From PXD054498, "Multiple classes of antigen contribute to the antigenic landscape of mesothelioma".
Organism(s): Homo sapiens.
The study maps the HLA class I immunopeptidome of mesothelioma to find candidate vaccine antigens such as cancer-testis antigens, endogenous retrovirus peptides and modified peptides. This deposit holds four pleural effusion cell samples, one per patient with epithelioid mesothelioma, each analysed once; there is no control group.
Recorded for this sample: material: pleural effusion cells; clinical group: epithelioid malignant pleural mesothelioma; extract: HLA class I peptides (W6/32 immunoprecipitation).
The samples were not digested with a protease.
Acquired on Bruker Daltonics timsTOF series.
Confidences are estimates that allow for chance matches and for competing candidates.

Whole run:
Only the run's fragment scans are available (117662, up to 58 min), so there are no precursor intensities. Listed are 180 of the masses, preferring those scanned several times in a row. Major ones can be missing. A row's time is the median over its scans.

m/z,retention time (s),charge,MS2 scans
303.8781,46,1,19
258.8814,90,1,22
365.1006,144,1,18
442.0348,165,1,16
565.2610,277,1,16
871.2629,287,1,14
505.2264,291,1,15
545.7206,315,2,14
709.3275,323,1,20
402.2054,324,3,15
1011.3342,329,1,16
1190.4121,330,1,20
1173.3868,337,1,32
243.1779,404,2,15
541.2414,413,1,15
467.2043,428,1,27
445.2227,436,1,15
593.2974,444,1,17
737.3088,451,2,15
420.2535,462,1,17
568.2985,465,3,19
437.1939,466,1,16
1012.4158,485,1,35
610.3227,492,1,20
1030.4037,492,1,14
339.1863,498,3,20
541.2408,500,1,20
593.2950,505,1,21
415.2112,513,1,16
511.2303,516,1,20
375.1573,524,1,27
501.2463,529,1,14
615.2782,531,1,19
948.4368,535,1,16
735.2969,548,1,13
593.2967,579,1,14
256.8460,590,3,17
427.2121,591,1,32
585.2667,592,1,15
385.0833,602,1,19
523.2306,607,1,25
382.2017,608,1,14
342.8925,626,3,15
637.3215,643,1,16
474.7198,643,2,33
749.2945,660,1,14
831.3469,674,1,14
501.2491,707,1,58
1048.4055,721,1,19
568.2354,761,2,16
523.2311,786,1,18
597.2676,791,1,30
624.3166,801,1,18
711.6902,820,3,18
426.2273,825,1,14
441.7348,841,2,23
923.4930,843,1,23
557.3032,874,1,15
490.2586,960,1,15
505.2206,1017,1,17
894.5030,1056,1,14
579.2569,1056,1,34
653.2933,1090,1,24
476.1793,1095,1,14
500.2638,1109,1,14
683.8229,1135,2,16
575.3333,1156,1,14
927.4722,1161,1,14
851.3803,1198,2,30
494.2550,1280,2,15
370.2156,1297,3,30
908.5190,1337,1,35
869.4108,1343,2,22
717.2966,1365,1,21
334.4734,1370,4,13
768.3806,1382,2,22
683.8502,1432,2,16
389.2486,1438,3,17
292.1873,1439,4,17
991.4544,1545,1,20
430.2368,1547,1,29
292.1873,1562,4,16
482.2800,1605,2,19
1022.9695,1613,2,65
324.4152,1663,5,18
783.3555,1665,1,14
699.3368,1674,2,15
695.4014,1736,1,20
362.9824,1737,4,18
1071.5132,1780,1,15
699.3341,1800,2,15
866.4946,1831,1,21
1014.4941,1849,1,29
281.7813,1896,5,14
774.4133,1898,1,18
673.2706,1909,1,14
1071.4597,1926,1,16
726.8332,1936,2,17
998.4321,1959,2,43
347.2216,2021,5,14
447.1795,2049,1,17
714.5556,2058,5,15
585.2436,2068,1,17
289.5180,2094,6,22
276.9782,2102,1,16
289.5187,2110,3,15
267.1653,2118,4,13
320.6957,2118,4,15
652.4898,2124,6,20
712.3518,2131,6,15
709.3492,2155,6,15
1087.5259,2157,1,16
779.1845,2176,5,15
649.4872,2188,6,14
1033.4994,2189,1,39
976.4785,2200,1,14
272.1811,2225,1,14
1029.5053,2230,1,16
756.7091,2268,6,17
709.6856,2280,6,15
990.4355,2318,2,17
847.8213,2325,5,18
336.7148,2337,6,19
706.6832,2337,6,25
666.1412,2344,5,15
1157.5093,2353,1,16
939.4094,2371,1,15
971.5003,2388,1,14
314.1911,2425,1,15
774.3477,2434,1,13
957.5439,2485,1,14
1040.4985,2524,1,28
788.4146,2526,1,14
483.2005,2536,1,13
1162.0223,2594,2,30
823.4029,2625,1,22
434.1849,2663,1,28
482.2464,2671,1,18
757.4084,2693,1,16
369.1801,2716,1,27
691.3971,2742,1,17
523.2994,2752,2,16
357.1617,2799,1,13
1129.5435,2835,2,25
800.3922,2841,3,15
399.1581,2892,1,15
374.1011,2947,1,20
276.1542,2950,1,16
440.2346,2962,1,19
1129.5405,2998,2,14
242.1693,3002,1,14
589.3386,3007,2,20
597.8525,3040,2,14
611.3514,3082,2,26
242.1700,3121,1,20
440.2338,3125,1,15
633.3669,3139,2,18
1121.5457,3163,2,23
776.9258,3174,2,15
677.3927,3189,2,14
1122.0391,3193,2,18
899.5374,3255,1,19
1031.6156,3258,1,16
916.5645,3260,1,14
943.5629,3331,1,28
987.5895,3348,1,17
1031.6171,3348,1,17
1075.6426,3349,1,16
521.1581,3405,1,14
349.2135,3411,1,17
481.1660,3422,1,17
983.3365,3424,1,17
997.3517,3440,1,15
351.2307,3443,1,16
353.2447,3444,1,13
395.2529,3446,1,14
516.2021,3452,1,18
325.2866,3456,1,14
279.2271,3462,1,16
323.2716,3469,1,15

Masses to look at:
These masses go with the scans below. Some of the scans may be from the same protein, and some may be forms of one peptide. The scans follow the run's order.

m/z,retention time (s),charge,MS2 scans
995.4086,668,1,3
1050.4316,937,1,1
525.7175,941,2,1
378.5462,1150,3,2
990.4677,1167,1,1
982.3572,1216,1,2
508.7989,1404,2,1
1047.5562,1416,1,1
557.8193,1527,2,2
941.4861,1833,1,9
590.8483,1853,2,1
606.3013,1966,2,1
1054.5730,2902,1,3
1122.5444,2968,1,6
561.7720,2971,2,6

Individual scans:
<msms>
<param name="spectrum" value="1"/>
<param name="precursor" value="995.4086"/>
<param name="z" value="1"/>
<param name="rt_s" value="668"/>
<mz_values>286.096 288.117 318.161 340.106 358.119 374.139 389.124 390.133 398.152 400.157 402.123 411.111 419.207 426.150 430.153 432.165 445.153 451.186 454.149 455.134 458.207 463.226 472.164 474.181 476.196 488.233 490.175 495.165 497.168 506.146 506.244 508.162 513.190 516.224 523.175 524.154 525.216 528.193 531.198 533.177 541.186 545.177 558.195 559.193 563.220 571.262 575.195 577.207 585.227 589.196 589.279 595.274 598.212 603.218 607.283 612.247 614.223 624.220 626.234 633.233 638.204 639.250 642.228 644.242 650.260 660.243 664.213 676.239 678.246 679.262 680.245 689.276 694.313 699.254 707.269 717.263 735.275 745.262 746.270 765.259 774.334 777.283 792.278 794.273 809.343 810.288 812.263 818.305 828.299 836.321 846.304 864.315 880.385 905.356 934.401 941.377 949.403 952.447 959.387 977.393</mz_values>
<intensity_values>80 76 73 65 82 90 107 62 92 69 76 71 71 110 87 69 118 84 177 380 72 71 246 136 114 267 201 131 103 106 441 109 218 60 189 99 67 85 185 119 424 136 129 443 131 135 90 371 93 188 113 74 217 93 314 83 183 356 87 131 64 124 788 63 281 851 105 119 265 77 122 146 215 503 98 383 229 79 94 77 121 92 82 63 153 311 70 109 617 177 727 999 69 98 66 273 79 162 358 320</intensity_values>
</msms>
Peak labels:
- y3, 318.161
- y4, 419.207
- y5, 506.244
- y6, 607.283
- y7, 694.313
- y8, 809.343
- b4, 389.124
- b5, 490.175
- b6, 577.207
- b7, 678.246
- b8, 735.275
- b9, 864.315
- y5-H2O, 488.233
- y6-H2O, 589.279
- b5-H2O, 472.164
- b6-H2O, 559.193
- b7-H2O, 660.243
- b8-H2O, 717.263
- b9-H2O, 846.304
- a7, 650.260
- a8, 707.269
- a9, 836.321
- p-H2O, 977.393
- internal-TGE, 288.117
- b4 isotope, 390.133
Best candidate: GEDSTSTGEL
Match confidence: 99%
Other contenders: none found
From: DNA replication licensing factor MCM4 (MCM4, P33991)

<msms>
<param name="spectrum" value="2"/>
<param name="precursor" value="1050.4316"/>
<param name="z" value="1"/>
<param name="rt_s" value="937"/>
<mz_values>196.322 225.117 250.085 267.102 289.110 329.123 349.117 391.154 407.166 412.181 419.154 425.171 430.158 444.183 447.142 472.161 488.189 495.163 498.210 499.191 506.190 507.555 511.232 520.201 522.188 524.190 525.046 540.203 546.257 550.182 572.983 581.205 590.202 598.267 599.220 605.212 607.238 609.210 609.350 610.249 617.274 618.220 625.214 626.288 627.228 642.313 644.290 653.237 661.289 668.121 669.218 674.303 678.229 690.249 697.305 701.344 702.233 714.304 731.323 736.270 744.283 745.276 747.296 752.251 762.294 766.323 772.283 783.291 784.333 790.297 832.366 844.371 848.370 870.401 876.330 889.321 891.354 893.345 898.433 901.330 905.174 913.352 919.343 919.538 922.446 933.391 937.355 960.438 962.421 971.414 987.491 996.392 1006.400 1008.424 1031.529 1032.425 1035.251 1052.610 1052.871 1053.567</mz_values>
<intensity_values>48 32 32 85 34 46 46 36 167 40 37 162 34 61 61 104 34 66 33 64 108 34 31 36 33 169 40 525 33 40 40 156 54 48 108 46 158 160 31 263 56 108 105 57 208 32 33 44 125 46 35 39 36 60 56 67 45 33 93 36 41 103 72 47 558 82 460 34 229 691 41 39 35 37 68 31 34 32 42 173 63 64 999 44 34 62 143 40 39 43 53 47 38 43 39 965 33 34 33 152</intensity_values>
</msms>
Peak labels:
- y4, 511.232
- y7, 784.333
- y8, 913.352
- b2, 267.102
- b4, 425.171
- b5, 540.203
- b6, 627.228
- b7, 790.297
- b8, 919.343
- y7-H2O, 766.323
- b4-H2O, 407.166
- b5-H2O, 522.188
- b6-H2O, 609.210
- b7-H2O, 772.283
- b8-H2O, 901.330
- a7, 762.294
- p-H2O, 1032.425
- internal-DSYE, 495.163
Best candidate: HEGTDSYEL
Match confidence: 99%
Other contenders: none found
From: V-type proton ATPase subunit D (ATP6V1D, Q9Y5K8)

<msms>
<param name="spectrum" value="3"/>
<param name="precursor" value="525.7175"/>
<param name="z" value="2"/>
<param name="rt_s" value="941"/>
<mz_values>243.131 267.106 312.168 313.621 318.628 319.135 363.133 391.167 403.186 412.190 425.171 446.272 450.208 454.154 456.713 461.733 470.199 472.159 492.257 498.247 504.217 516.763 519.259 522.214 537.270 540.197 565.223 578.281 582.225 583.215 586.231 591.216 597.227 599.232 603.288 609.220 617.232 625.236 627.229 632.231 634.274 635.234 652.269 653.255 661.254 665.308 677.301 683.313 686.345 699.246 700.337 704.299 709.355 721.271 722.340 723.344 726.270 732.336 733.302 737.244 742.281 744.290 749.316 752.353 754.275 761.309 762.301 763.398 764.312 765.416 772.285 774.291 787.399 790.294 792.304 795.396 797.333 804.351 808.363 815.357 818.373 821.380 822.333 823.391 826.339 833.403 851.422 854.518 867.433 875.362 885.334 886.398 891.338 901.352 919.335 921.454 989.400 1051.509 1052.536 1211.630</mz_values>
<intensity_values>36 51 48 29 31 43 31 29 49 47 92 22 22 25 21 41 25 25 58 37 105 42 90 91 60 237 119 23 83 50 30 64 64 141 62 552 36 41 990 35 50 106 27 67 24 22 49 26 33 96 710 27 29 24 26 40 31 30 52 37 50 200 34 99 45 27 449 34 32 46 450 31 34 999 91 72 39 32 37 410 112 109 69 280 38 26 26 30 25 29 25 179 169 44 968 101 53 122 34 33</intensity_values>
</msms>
The same neutral mass as scan 2, in a different charge state and at about the same time. Shared peaks include that scan's b2, b4, b5, b6, b7 and b8.
Peak labels:
- b2, 267.106
- b4, 425.171
- b5, 540.197
- b6, 627.229
- b7, 790.294
- b8, 919.335
- y2-H2O, 243.131
- b6-H2O, 609.220
- b7-H2O, 772.285
- a6, 599.232
- a7, 762.301
- a8, 891.338
Best candidate: HEGTDSYEL
Match confidence: 99%
Other contenders: none found
From: V-type proton ATPase subunit D (ATP6V1D, Q9Y5K8)
Looks chimeric with: YADPVNAHY [z=2] - y2 319.135, y4 504.217, y5 603.288, y6 700.337, y7 815.357, y8 886.398

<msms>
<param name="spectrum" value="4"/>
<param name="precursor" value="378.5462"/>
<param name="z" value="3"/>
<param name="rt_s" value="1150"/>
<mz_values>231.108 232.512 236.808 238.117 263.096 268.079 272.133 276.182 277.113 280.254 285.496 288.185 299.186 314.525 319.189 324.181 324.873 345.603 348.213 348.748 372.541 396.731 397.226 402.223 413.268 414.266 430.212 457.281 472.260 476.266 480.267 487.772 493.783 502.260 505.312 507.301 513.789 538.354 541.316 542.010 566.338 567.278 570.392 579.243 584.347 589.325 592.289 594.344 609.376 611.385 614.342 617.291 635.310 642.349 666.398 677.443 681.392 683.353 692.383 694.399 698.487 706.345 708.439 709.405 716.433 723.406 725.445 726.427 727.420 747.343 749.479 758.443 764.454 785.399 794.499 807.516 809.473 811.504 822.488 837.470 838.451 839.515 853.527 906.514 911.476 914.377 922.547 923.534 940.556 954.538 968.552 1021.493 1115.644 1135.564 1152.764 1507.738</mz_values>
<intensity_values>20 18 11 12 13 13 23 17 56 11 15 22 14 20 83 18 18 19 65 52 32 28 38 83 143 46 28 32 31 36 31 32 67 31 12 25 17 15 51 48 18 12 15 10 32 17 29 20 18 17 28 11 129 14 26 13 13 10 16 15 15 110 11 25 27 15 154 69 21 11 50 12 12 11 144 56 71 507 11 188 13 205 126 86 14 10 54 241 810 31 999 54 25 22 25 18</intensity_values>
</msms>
Peak labels: none made
Best candidate: not identified

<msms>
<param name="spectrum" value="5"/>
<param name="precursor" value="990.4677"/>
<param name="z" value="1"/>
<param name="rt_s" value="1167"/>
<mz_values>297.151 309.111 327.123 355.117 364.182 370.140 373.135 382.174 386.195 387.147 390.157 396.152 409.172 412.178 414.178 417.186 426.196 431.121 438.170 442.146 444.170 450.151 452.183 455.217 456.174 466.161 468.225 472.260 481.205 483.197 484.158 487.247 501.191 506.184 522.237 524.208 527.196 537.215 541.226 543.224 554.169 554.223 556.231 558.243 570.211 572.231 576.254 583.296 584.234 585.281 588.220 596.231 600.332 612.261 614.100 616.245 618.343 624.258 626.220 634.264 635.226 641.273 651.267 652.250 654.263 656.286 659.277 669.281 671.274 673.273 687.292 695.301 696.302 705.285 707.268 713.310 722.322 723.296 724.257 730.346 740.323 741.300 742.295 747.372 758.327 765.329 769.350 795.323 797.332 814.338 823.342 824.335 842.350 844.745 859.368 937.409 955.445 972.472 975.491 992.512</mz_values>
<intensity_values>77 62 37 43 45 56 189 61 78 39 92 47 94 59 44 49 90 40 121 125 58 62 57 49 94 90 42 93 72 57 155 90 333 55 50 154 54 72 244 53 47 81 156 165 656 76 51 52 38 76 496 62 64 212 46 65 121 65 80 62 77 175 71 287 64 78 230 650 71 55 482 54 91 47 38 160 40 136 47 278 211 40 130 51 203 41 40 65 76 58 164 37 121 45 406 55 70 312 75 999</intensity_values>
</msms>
Peak labels:
- y6, 618.343
- y7, 747.372
- b3, 373.135
- b4, 501.191
- b5, 588.220
- b6, 687.292
- b7, 758.327
- b8, 859.368
- y6-H2O, 600.332
- y7-NH3, 730.346
- b4-NH3, 484.158
- b5-H2O, 570.211
- b6-H2O, 669.281
- b7-H2O, 740.323
- b7-NH3, 741.300
- b8-NH3, 842.350
- p-H2O, 972.472
- internal-QSVA, 386.195
- internal-EEQ, 387.147
Best candidate: NEEQSVATL
Match confidence: 99%
Other contenders: none found
From: Actin-related protein 10 (ACTR10, Q9NZ32)

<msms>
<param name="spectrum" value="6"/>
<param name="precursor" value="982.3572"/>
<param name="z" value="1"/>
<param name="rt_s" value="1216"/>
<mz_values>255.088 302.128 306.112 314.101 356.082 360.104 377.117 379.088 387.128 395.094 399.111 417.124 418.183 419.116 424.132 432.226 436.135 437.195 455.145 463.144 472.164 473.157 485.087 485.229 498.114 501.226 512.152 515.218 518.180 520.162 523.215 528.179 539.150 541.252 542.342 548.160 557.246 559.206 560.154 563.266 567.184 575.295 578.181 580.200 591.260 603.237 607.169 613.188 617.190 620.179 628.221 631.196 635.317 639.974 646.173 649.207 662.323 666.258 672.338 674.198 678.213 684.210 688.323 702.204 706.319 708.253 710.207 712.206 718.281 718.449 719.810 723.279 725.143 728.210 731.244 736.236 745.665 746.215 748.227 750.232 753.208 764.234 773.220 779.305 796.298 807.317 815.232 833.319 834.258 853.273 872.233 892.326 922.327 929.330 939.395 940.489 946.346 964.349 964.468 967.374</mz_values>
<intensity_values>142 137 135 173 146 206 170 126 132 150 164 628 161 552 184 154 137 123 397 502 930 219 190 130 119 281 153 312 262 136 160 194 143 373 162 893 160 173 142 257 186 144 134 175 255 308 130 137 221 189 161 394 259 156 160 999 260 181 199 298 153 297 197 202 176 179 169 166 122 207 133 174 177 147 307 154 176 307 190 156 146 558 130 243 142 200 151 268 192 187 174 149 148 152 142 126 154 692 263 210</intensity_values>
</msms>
Peak labels:
- y7, 796.298
- b4, 417.124
- b5, 548.160
- b6, 649.207
- b7, 764.234
- b4-H2O, 399.111
- b6-H2O, 631.196
- b7-H2O, 746.215
- a5, 520.162
- a7, 736.236
- p-H2O, 964.349
- internal-EDD, 360.104
- internal-DDMT, 463.144
Best candidate: GEDDMTDSL
Match confidence: 99%
Other contenders: none found
From: Nucleoredoxin (NXN, Q6DKJ4)

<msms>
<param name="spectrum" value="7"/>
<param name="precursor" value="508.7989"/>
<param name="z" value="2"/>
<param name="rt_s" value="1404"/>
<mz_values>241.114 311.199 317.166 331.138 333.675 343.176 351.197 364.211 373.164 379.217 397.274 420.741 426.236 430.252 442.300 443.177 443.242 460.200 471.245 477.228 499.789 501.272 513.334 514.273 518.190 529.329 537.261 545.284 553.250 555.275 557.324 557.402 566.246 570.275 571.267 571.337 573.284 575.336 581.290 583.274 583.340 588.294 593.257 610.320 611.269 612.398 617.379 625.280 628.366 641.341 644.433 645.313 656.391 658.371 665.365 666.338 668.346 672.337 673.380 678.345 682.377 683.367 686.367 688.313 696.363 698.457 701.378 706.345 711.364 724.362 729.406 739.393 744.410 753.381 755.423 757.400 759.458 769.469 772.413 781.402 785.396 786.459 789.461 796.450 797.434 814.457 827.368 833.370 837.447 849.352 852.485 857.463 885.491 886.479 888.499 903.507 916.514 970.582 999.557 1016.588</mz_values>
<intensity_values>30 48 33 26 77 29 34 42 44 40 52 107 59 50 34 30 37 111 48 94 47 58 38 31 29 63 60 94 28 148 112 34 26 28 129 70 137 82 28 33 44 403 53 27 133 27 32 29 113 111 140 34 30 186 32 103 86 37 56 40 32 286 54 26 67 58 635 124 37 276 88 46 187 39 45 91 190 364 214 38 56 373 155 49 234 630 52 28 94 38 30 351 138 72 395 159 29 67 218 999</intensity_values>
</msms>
Peak labels:
- y5, 557.402
- y6, 644.433
- y7, 759.458
- y8, 888.499
- b3, 373.164
- b4, 460.200
- b5, 588.294
- b6, 701.378
- b6++, 351.197
- b7, 814.457
- b8, 885.491
- b8++, 443.242
- b2-NH3, 241.114
- b4-NH3, 443.177
- b5-H2O, 570.275
- b5-NH3, 571.267
- b6-H2O, 683.367
- b7-H2O, 796.450
- b7-NH3, 797.434
- a6, 673.380
- a7, 786.459
- p-H2O++, 499.789
- p, 1016.588
- internal-SKLI, 442.300
Best candidate: KEDSKLIAL
Match confidence: 99%
Other contenders: none found
From: Ubiquitin carboxyl-terminal hydrolase 48 (USP48, Q86UV5)

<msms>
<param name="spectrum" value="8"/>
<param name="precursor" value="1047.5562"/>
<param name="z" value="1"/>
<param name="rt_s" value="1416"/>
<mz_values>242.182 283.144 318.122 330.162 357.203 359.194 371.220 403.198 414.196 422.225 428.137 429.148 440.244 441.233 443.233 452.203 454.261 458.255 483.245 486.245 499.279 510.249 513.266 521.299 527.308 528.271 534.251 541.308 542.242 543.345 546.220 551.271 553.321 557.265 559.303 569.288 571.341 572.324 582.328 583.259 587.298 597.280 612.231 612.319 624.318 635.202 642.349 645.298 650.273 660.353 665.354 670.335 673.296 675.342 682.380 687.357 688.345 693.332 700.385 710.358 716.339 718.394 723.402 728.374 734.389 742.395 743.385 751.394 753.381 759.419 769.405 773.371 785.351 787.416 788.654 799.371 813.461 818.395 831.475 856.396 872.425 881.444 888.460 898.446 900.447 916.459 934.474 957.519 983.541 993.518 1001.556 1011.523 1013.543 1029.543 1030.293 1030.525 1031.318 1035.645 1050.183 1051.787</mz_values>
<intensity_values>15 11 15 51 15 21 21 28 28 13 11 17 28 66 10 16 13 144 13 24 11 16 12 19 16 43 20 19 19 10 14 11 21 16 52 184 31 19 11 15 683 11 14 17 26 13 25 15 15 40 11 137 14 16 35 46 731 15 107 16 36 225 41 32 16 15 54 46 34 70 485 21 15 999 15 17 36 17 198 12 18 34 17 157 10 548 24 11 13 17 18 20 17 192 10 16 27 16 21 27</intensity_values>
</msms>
Peak labels:
- y6, 718.394
- y7, 831.475
- b3, 330.162
- b4, 458.255
- b5, 587.298
- b6, 688.345
- b7, 787.416
- b8, 916.459
- y6-H2O, 700.385
- y7-H2O, 813.461
- b4-H2O, 440.244
- b4-NH3, 441.233
- b5-H2O, 569.288
- b6-H2O, 670.335
- b7-H2O, 769.405
- b8-H2O, 898.446
- a5, 559.303
- a6, 660.353
- a7, 759.419
- a8, 888.460
- p-H2O, 1029.543
- p-NH3, 1030.525
- internal-LK, 242.182
- internal-KET, 359.194
- internal-ELK, 371.220
Best candidate: SELKETVEL
Match confidence: 99%
Other contenders: none found
From: Golgin subfamily A member 2 (GOLGA2, Q08379)

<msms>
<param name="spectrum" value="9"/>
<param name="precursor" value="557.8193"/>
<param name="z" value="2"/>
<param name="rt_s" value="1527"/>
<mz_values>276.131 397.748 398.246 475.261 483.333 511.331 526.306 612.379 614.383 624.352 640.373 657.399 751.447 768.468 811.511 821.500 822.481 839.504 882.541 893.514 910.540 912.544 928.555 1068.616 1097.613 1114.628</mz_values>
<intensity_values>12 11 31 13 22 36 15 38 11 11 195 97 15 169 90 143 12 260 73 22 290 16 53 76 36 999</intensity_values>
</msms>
Peak labels:
- y2, 276.131
- y4, 475.261
- b3, 398.246
- b4, 511.331
- b5, 640.373
- b6, 768.468
- b7, 839.504
- b8, 910.540
- b6-NH3, 751.447
- b7-H2O, 821.500
- b7-NH3, 822.481
- b8-NH3, 893.514
- a4, 483.333
- a5, 612.379
- a7, 811.511
- a8, 882.541
- p, 1114.628
Best candidate: RLQLEKAAW
Match confidence: 99%
Other contenders: none found
From: Ubiquitin carboxyl-terminal hydrolase 48 (USP48, Q86UV5)

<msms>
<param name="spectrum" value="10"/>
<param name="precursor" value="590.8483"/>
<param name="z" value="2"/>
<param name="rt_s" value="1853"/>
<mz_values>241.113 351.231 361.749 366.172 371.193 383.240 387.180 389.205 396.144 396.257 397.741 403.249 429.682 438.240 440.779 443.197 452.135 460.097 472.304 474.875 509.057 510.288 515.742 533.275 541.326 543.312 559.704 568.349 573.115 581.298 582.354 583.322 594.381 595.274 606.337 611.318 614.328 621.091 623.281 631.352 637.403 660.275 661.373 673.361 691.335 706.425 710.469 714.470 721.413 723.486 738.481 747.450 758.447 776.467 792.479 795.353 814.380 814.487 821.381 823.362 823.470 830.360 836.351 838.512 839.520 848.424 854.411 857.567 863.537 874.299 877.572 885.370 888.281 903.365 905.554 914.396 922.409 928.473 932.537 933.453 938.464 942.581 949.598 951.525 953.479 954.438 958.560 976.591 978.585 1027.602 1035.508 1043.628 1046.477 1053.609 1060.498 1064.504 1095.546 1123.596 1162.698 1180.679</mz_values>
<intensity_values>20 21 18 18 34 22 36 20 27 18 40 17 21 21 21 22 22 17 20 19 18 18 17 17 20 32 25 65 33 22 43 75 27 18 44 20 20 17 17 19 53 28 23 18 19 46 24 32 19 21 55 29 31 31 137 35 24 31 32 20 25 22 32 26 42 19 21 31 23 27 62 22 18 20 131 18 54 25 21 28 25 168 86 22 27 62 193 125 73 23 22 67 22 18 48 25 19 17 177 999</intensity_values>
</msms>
Peak labels:
- y7, 814.487
- y8, 942.581
- y9, 1043.628
- b7, 792.479
- b8, 905.554
- b9, 976.591
- a8, 877.572
- p, 1180.679
Best candidate: HTKRVGIIAW
Match confidence: 99%
Other contenders: none found
From: Coronin-1B (CORO1B, Q9BR76)

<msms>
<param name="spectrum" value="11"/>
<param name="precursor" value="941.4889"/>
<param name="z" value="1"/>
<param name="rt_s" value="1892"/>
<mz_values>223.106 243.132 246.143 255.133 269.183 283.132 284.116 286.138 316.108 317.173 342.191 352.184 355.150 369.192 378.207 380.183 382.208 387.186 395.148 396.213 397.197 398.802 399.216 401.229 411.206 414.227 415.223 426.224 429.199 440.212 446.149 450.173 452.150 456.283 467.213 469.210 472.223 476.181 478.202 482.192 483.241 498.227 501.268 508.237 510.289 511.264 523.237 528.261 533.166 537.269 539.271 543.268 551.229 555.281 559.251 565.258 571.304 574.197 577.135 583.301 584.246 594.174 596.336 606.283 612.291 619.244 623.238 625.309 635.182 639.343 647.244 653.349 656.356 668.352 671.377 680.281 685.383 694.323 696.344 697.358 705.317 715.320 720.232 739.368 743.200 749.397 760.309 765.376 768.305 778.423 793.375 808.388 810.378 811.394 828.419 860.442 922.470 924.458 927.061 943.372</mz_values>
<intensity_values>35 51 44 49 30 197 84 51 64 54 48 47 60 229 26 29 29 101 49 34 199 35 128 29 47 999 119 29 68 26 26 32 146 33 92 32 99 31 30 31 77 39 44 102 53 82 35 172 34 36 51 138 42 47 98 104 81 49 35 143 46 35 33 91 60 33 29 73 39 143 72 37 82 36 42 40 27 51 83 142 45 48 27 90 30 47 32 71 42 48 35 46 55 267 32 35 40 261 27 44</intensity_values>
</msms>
Peak labels:
- y2, 246.143
- y3, 317.173
- y4, 414.227
- y5, 543.268
- y6, 656.356
- b3, 286.138
- b4, 399.216
- b5, 528.261
- b6, 625.309
- b7, 696.344
- b8, 810.378
- y4-H2O, 396.213
- y4-NH3, 397.197
- y6-NH3, 639.343
- b8-NH3, 793.375
- a7, 668.352
- p-NH3, 924.458
- internal-PAN, 283.132
- internal-EVL, 342.191
- y4 isotope, 415.223
Best candidate: GEVLEPANL
Match confidence: 99%
Other contenders: none found
From: V-type proton ATPase subunit D (ATP6V1D, Q9Y5K8)

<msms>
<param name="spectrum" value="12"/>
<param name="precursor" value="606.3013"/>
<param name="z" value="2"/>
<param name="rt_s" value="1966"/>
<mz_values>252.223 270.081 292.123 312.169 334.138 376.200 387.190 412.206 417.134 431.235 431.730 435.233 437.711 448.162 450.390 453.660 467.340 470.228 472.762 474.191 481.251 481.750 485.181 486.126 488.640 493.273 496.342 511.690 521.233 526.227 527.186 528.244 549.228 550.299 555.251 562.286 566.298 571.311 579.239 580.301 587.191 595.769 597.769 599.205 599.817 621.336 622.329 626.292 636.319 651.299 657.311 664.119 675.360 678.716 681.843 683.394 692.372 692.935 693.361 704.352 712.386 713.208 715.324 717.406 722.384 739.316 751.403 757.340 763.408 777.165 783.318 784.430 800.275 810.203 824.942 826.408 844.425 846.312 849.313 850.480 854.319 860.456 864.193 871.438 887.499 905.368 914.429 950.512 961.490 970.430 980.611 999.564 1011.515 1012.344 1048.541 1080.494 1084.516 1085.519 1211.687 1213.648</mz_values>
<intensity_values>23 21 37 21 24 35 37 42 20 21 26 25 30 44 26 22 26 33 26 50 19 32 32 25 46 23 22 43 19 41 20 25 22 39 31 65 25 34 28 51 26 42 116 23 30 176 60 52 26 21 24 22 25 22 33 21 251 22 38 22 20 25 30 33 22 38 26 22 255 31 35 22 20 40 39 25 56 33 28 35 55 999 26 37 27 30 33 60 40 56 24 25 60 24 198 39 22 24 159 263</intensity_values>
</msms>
Peak labels:
- y4, 550.299
- y5, 621.336
- y6, 692.372
- y7, 763.408
- y8, 860.456
- y9++, 481.251
- y10, 1048.541
- b3-H2O, 334.138
- y5 isotope, 622.329
Best candidate: YSTPAAALDRF
Match confidence: 99%
Other contenders: none found
From: 2'-5'-oligoadenylate synthase 3 (OAS3, Q9Y6K5)

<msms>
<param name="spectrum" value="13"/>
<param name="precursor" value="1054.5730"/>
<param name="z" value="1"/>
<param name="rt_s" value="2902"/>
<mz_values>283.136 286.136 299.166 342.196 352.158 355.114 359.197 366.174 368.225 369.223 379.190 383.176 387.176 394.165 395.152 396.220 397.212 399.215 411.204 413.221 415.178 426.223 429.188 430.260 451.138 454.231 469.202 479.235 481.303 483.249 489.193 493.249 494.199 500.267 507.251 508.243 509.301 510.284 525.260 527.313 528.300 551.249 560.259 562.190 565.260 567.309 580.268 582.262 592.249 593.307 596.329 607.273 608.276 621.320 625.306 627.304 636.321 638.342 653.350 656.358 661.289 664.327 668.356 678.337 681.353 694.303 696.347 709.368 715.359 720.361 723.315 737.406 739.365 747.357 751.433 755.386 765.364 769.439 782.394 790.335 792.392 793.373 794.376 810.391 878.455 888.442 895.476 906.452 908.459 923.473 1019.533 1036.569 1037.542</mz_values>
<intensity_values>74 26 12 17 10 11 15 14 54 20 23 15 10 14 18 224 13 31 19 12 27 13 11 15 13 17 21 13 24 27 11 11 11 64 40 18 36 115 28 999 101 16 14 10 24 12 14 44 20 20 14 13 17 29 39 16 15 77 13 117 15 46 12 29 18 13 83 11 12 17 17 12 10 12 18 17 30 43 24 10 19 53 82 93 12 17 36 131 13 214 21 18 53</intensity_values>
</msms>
Relative to scan 11, this peptide measures about 113.08 Da heavier. The peaks in common include scan 11's b3, b4, b6, b7 and b8. Shifted by that mass: scan 11's y3 to 430.260 (y4 here), y4 to 527.313 (y5 here), y5 to 656.358 (y6 here), y6 to 769.439 (y7 here).
Peak labels:
- y4, 430.260
- y5, 527.313
- y6, 656.358
- y7, 769.439
- b3, 286.136
- b4, 399.215
- b6, 625.306
- b7, 696.347
- b8, 810.391
- b9, 923.473
- y5-NH3, 510.284
- y6-H2O, 638.342
- y7-H2O, 751.433
- b7-H2O, 678.337
- b8-NH3, 793.373
- b9-NH3, 906.452
- a7, 668.356
- a8, 782.394
- a9, 895.476
- p-NH3, 1037.542
- internal-PAN, 283.136
- internal-ANL, 299.166
- internal-EVL, 342.196
- internal-PANL, 396.220
Best candidate: GEVLEPANLL
Match confidence: 99%
Other contenders: none found
From: V-type proton ATPase subunit D (ATP6V1D, Q9Y5K8)

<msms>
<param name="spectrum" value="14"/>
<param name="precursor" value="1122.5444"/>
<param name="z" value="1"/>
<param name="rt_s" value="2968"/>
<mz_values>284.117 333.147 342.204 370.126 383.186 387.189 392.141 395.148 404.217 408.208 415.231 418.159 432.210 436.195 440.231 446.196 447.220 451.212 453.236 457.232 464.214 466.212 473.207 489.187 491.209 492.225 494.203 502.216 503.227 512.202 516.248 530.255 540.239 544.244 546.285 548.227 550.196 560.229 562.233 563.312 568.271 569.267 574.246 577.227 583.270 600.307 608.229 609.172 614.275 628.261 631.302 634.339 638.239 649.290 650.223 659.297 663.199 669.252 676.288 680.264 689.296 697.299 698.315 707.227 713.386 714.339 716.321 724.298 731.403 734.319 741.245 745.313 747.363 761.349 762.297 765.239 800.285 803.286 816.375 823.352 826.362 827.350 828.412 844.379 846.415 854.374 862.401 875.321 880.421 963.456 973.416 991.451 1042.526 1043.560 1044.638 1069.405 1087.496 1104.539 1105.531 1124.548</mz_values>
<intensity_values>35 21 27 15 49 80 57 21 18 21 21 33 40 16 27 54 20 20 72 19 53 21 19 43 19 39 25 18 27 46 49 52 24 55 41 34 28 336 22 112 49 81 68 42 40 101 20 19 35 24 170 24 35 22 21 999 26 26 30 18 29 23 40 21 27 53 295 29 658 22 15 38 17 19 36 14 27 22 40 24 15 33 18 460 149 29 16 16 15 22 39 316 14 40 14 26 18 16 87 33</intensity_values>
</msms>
Peak labels:
- y5, 563.312
- y6, 634.339
- y7, 731.403
- y8, 846.415
- b3, 392.141
- b4, 489.187
- b5, 560.229
- b6, 659.297
- b7, 716.321
- b8, 844.379
- b9, 991.451
- y5-NH3, 546.285
- y8-H2O, 828.412
- b7-H2O, 698.315
- b8-H2O, 826.362
- b8-NH3, 827.350
- b9-H2O, 973.416
- a6, 631.302
- a8, 816.375
- a9, 963.456
- p-H2O, 1104.539
- p-NH3, 1105.531
- internal-DPA, 284.117
- internal-GQF, 333.147
- internal-DPAV, 383.186
- internal-PAVGQ, 453.236
- internal-PAVGQF, 600.307
Best candidate: FEDPAVGQFL
Match confidence: 99%
Other contenders: none found
From: 2'-5'-oligoadenylate synthase 3 (OAS3, Q9Y6K5)

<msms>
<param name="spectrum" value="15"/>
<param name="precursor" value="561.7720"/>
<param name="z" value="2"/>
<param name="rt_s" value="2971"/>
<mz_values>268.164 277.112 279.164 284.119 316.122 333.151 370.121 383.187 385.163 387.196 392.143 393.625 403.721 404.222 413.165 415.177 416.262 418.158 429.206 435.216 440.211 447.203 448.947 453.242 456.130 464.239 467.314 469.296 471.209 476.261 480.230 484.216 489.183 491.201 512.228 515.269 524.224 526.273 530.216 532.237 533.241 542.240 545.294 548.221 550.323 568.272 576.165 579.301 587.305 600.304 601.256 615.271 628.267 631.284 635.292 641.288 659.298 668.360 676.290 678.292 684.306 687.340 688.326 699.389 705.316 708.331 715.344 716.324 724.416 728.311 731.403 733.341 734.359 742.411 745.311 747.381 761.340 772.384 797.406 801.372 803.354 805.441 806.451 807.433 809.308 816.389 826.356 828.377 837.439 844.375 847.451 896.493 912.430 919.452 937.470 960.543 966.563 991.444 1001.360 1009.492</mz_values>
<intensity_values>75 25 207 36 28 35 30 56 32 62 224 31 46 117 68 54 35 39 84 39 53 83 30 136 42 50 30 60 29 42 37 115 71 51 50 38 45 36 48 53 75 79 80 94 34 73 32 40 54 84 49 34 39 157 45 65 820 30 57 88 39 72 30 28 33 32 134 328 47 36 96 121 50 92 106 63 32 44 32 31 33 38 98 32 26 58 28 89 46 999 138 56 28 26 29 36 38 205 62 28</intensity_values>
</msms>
The same neutral mass as scan 14, at another charge and at about the same time. The peaks in common include that scan's b3, b4, b6, b7, b8, b9 and y7.
Peak labels:
- y2, 279.164
- y4, 464.239
- y7, 731.403
- b2, 277.112
- b3, 392.143
- b4, 489.183
- b6, 659.298
- b7, 716.324
- b8, 844.375
- b9, 991.444
- y4-NH3, 447.203
- b6-H2O, 641.288
- b8-H2O, 826.356
- a7, 688.326
- a8, 816.389
- internal-PAV, 268.164
- internal-DPA, 284.119
- internal-GQF, 333.151
- internal-DPAV, 383.187
- internal-EDPA, 413.165
- internal-PAVGQ, 453.242
- internal-PAVGQF, 600.304
Best candidate: FEDPAVGQFL
Match confidence: 99%
Other contenders: none found
From: 2'-5'-oligoadenylate synthase 3 (OAS3, Q9Y6K5)

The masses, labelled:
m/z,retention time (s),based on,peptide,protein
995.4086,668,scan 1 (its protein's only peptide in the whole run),GEDSTSTGEL,MCM4 (rests on one peptide)
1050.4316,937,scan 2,HEGTDSYEL,ATP6V1D
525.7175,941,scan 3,HEGTDSYEL,ATP6V1D
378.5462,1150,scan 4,unlabelled,-
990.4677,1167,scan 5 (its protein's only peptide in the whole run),NEEQSVATL,ACTR10 (rests on one peptide)
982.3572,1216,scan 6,GEDDMTDSL,NXN
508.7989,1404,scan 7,KEDSKLIAL,USP48
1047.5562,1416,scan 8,SELKETVEL,GOLGA2
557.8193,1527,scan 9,RLQLEKAAW,USP48
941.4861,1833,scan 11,GEVLEPANL,ATP6V1D
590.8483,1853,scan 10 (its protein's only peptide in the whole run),HTKRVGIIAW,CORO1B (rests on one peptide)
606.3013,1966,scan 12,YSTPAAALDRF,OAS3
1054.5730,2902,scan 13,GEVLEPANLL,ATP6V1D
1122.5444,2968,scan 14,FEDPAVGQFL,OAS3
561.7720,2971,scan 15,FEDPAVGQFL,OAS3

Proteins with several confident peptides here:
- Scans 2, 3, 11 and 13: 3 peptides of V-type proton ATPase subunit D (ATP6V1D, Q9Y5K8). These scans cover residues 113-121 and 227-236 of its 247 residues.
- Scans 7 and 9: 2 peptides of Ubiquitin carboxyl-terminal hydrolase 48 (USP48, Q86UV5). These scans cover residues 4-12 and 790-798 of its 1035 residues.
- Scans 12, 14 and 15: 2 peptides of 2'-5'-oligoadenylate synthase 3 (OAS3, Q9Y6K5). These scans cover residues 4-14 and 275-284 of its 1087 residues.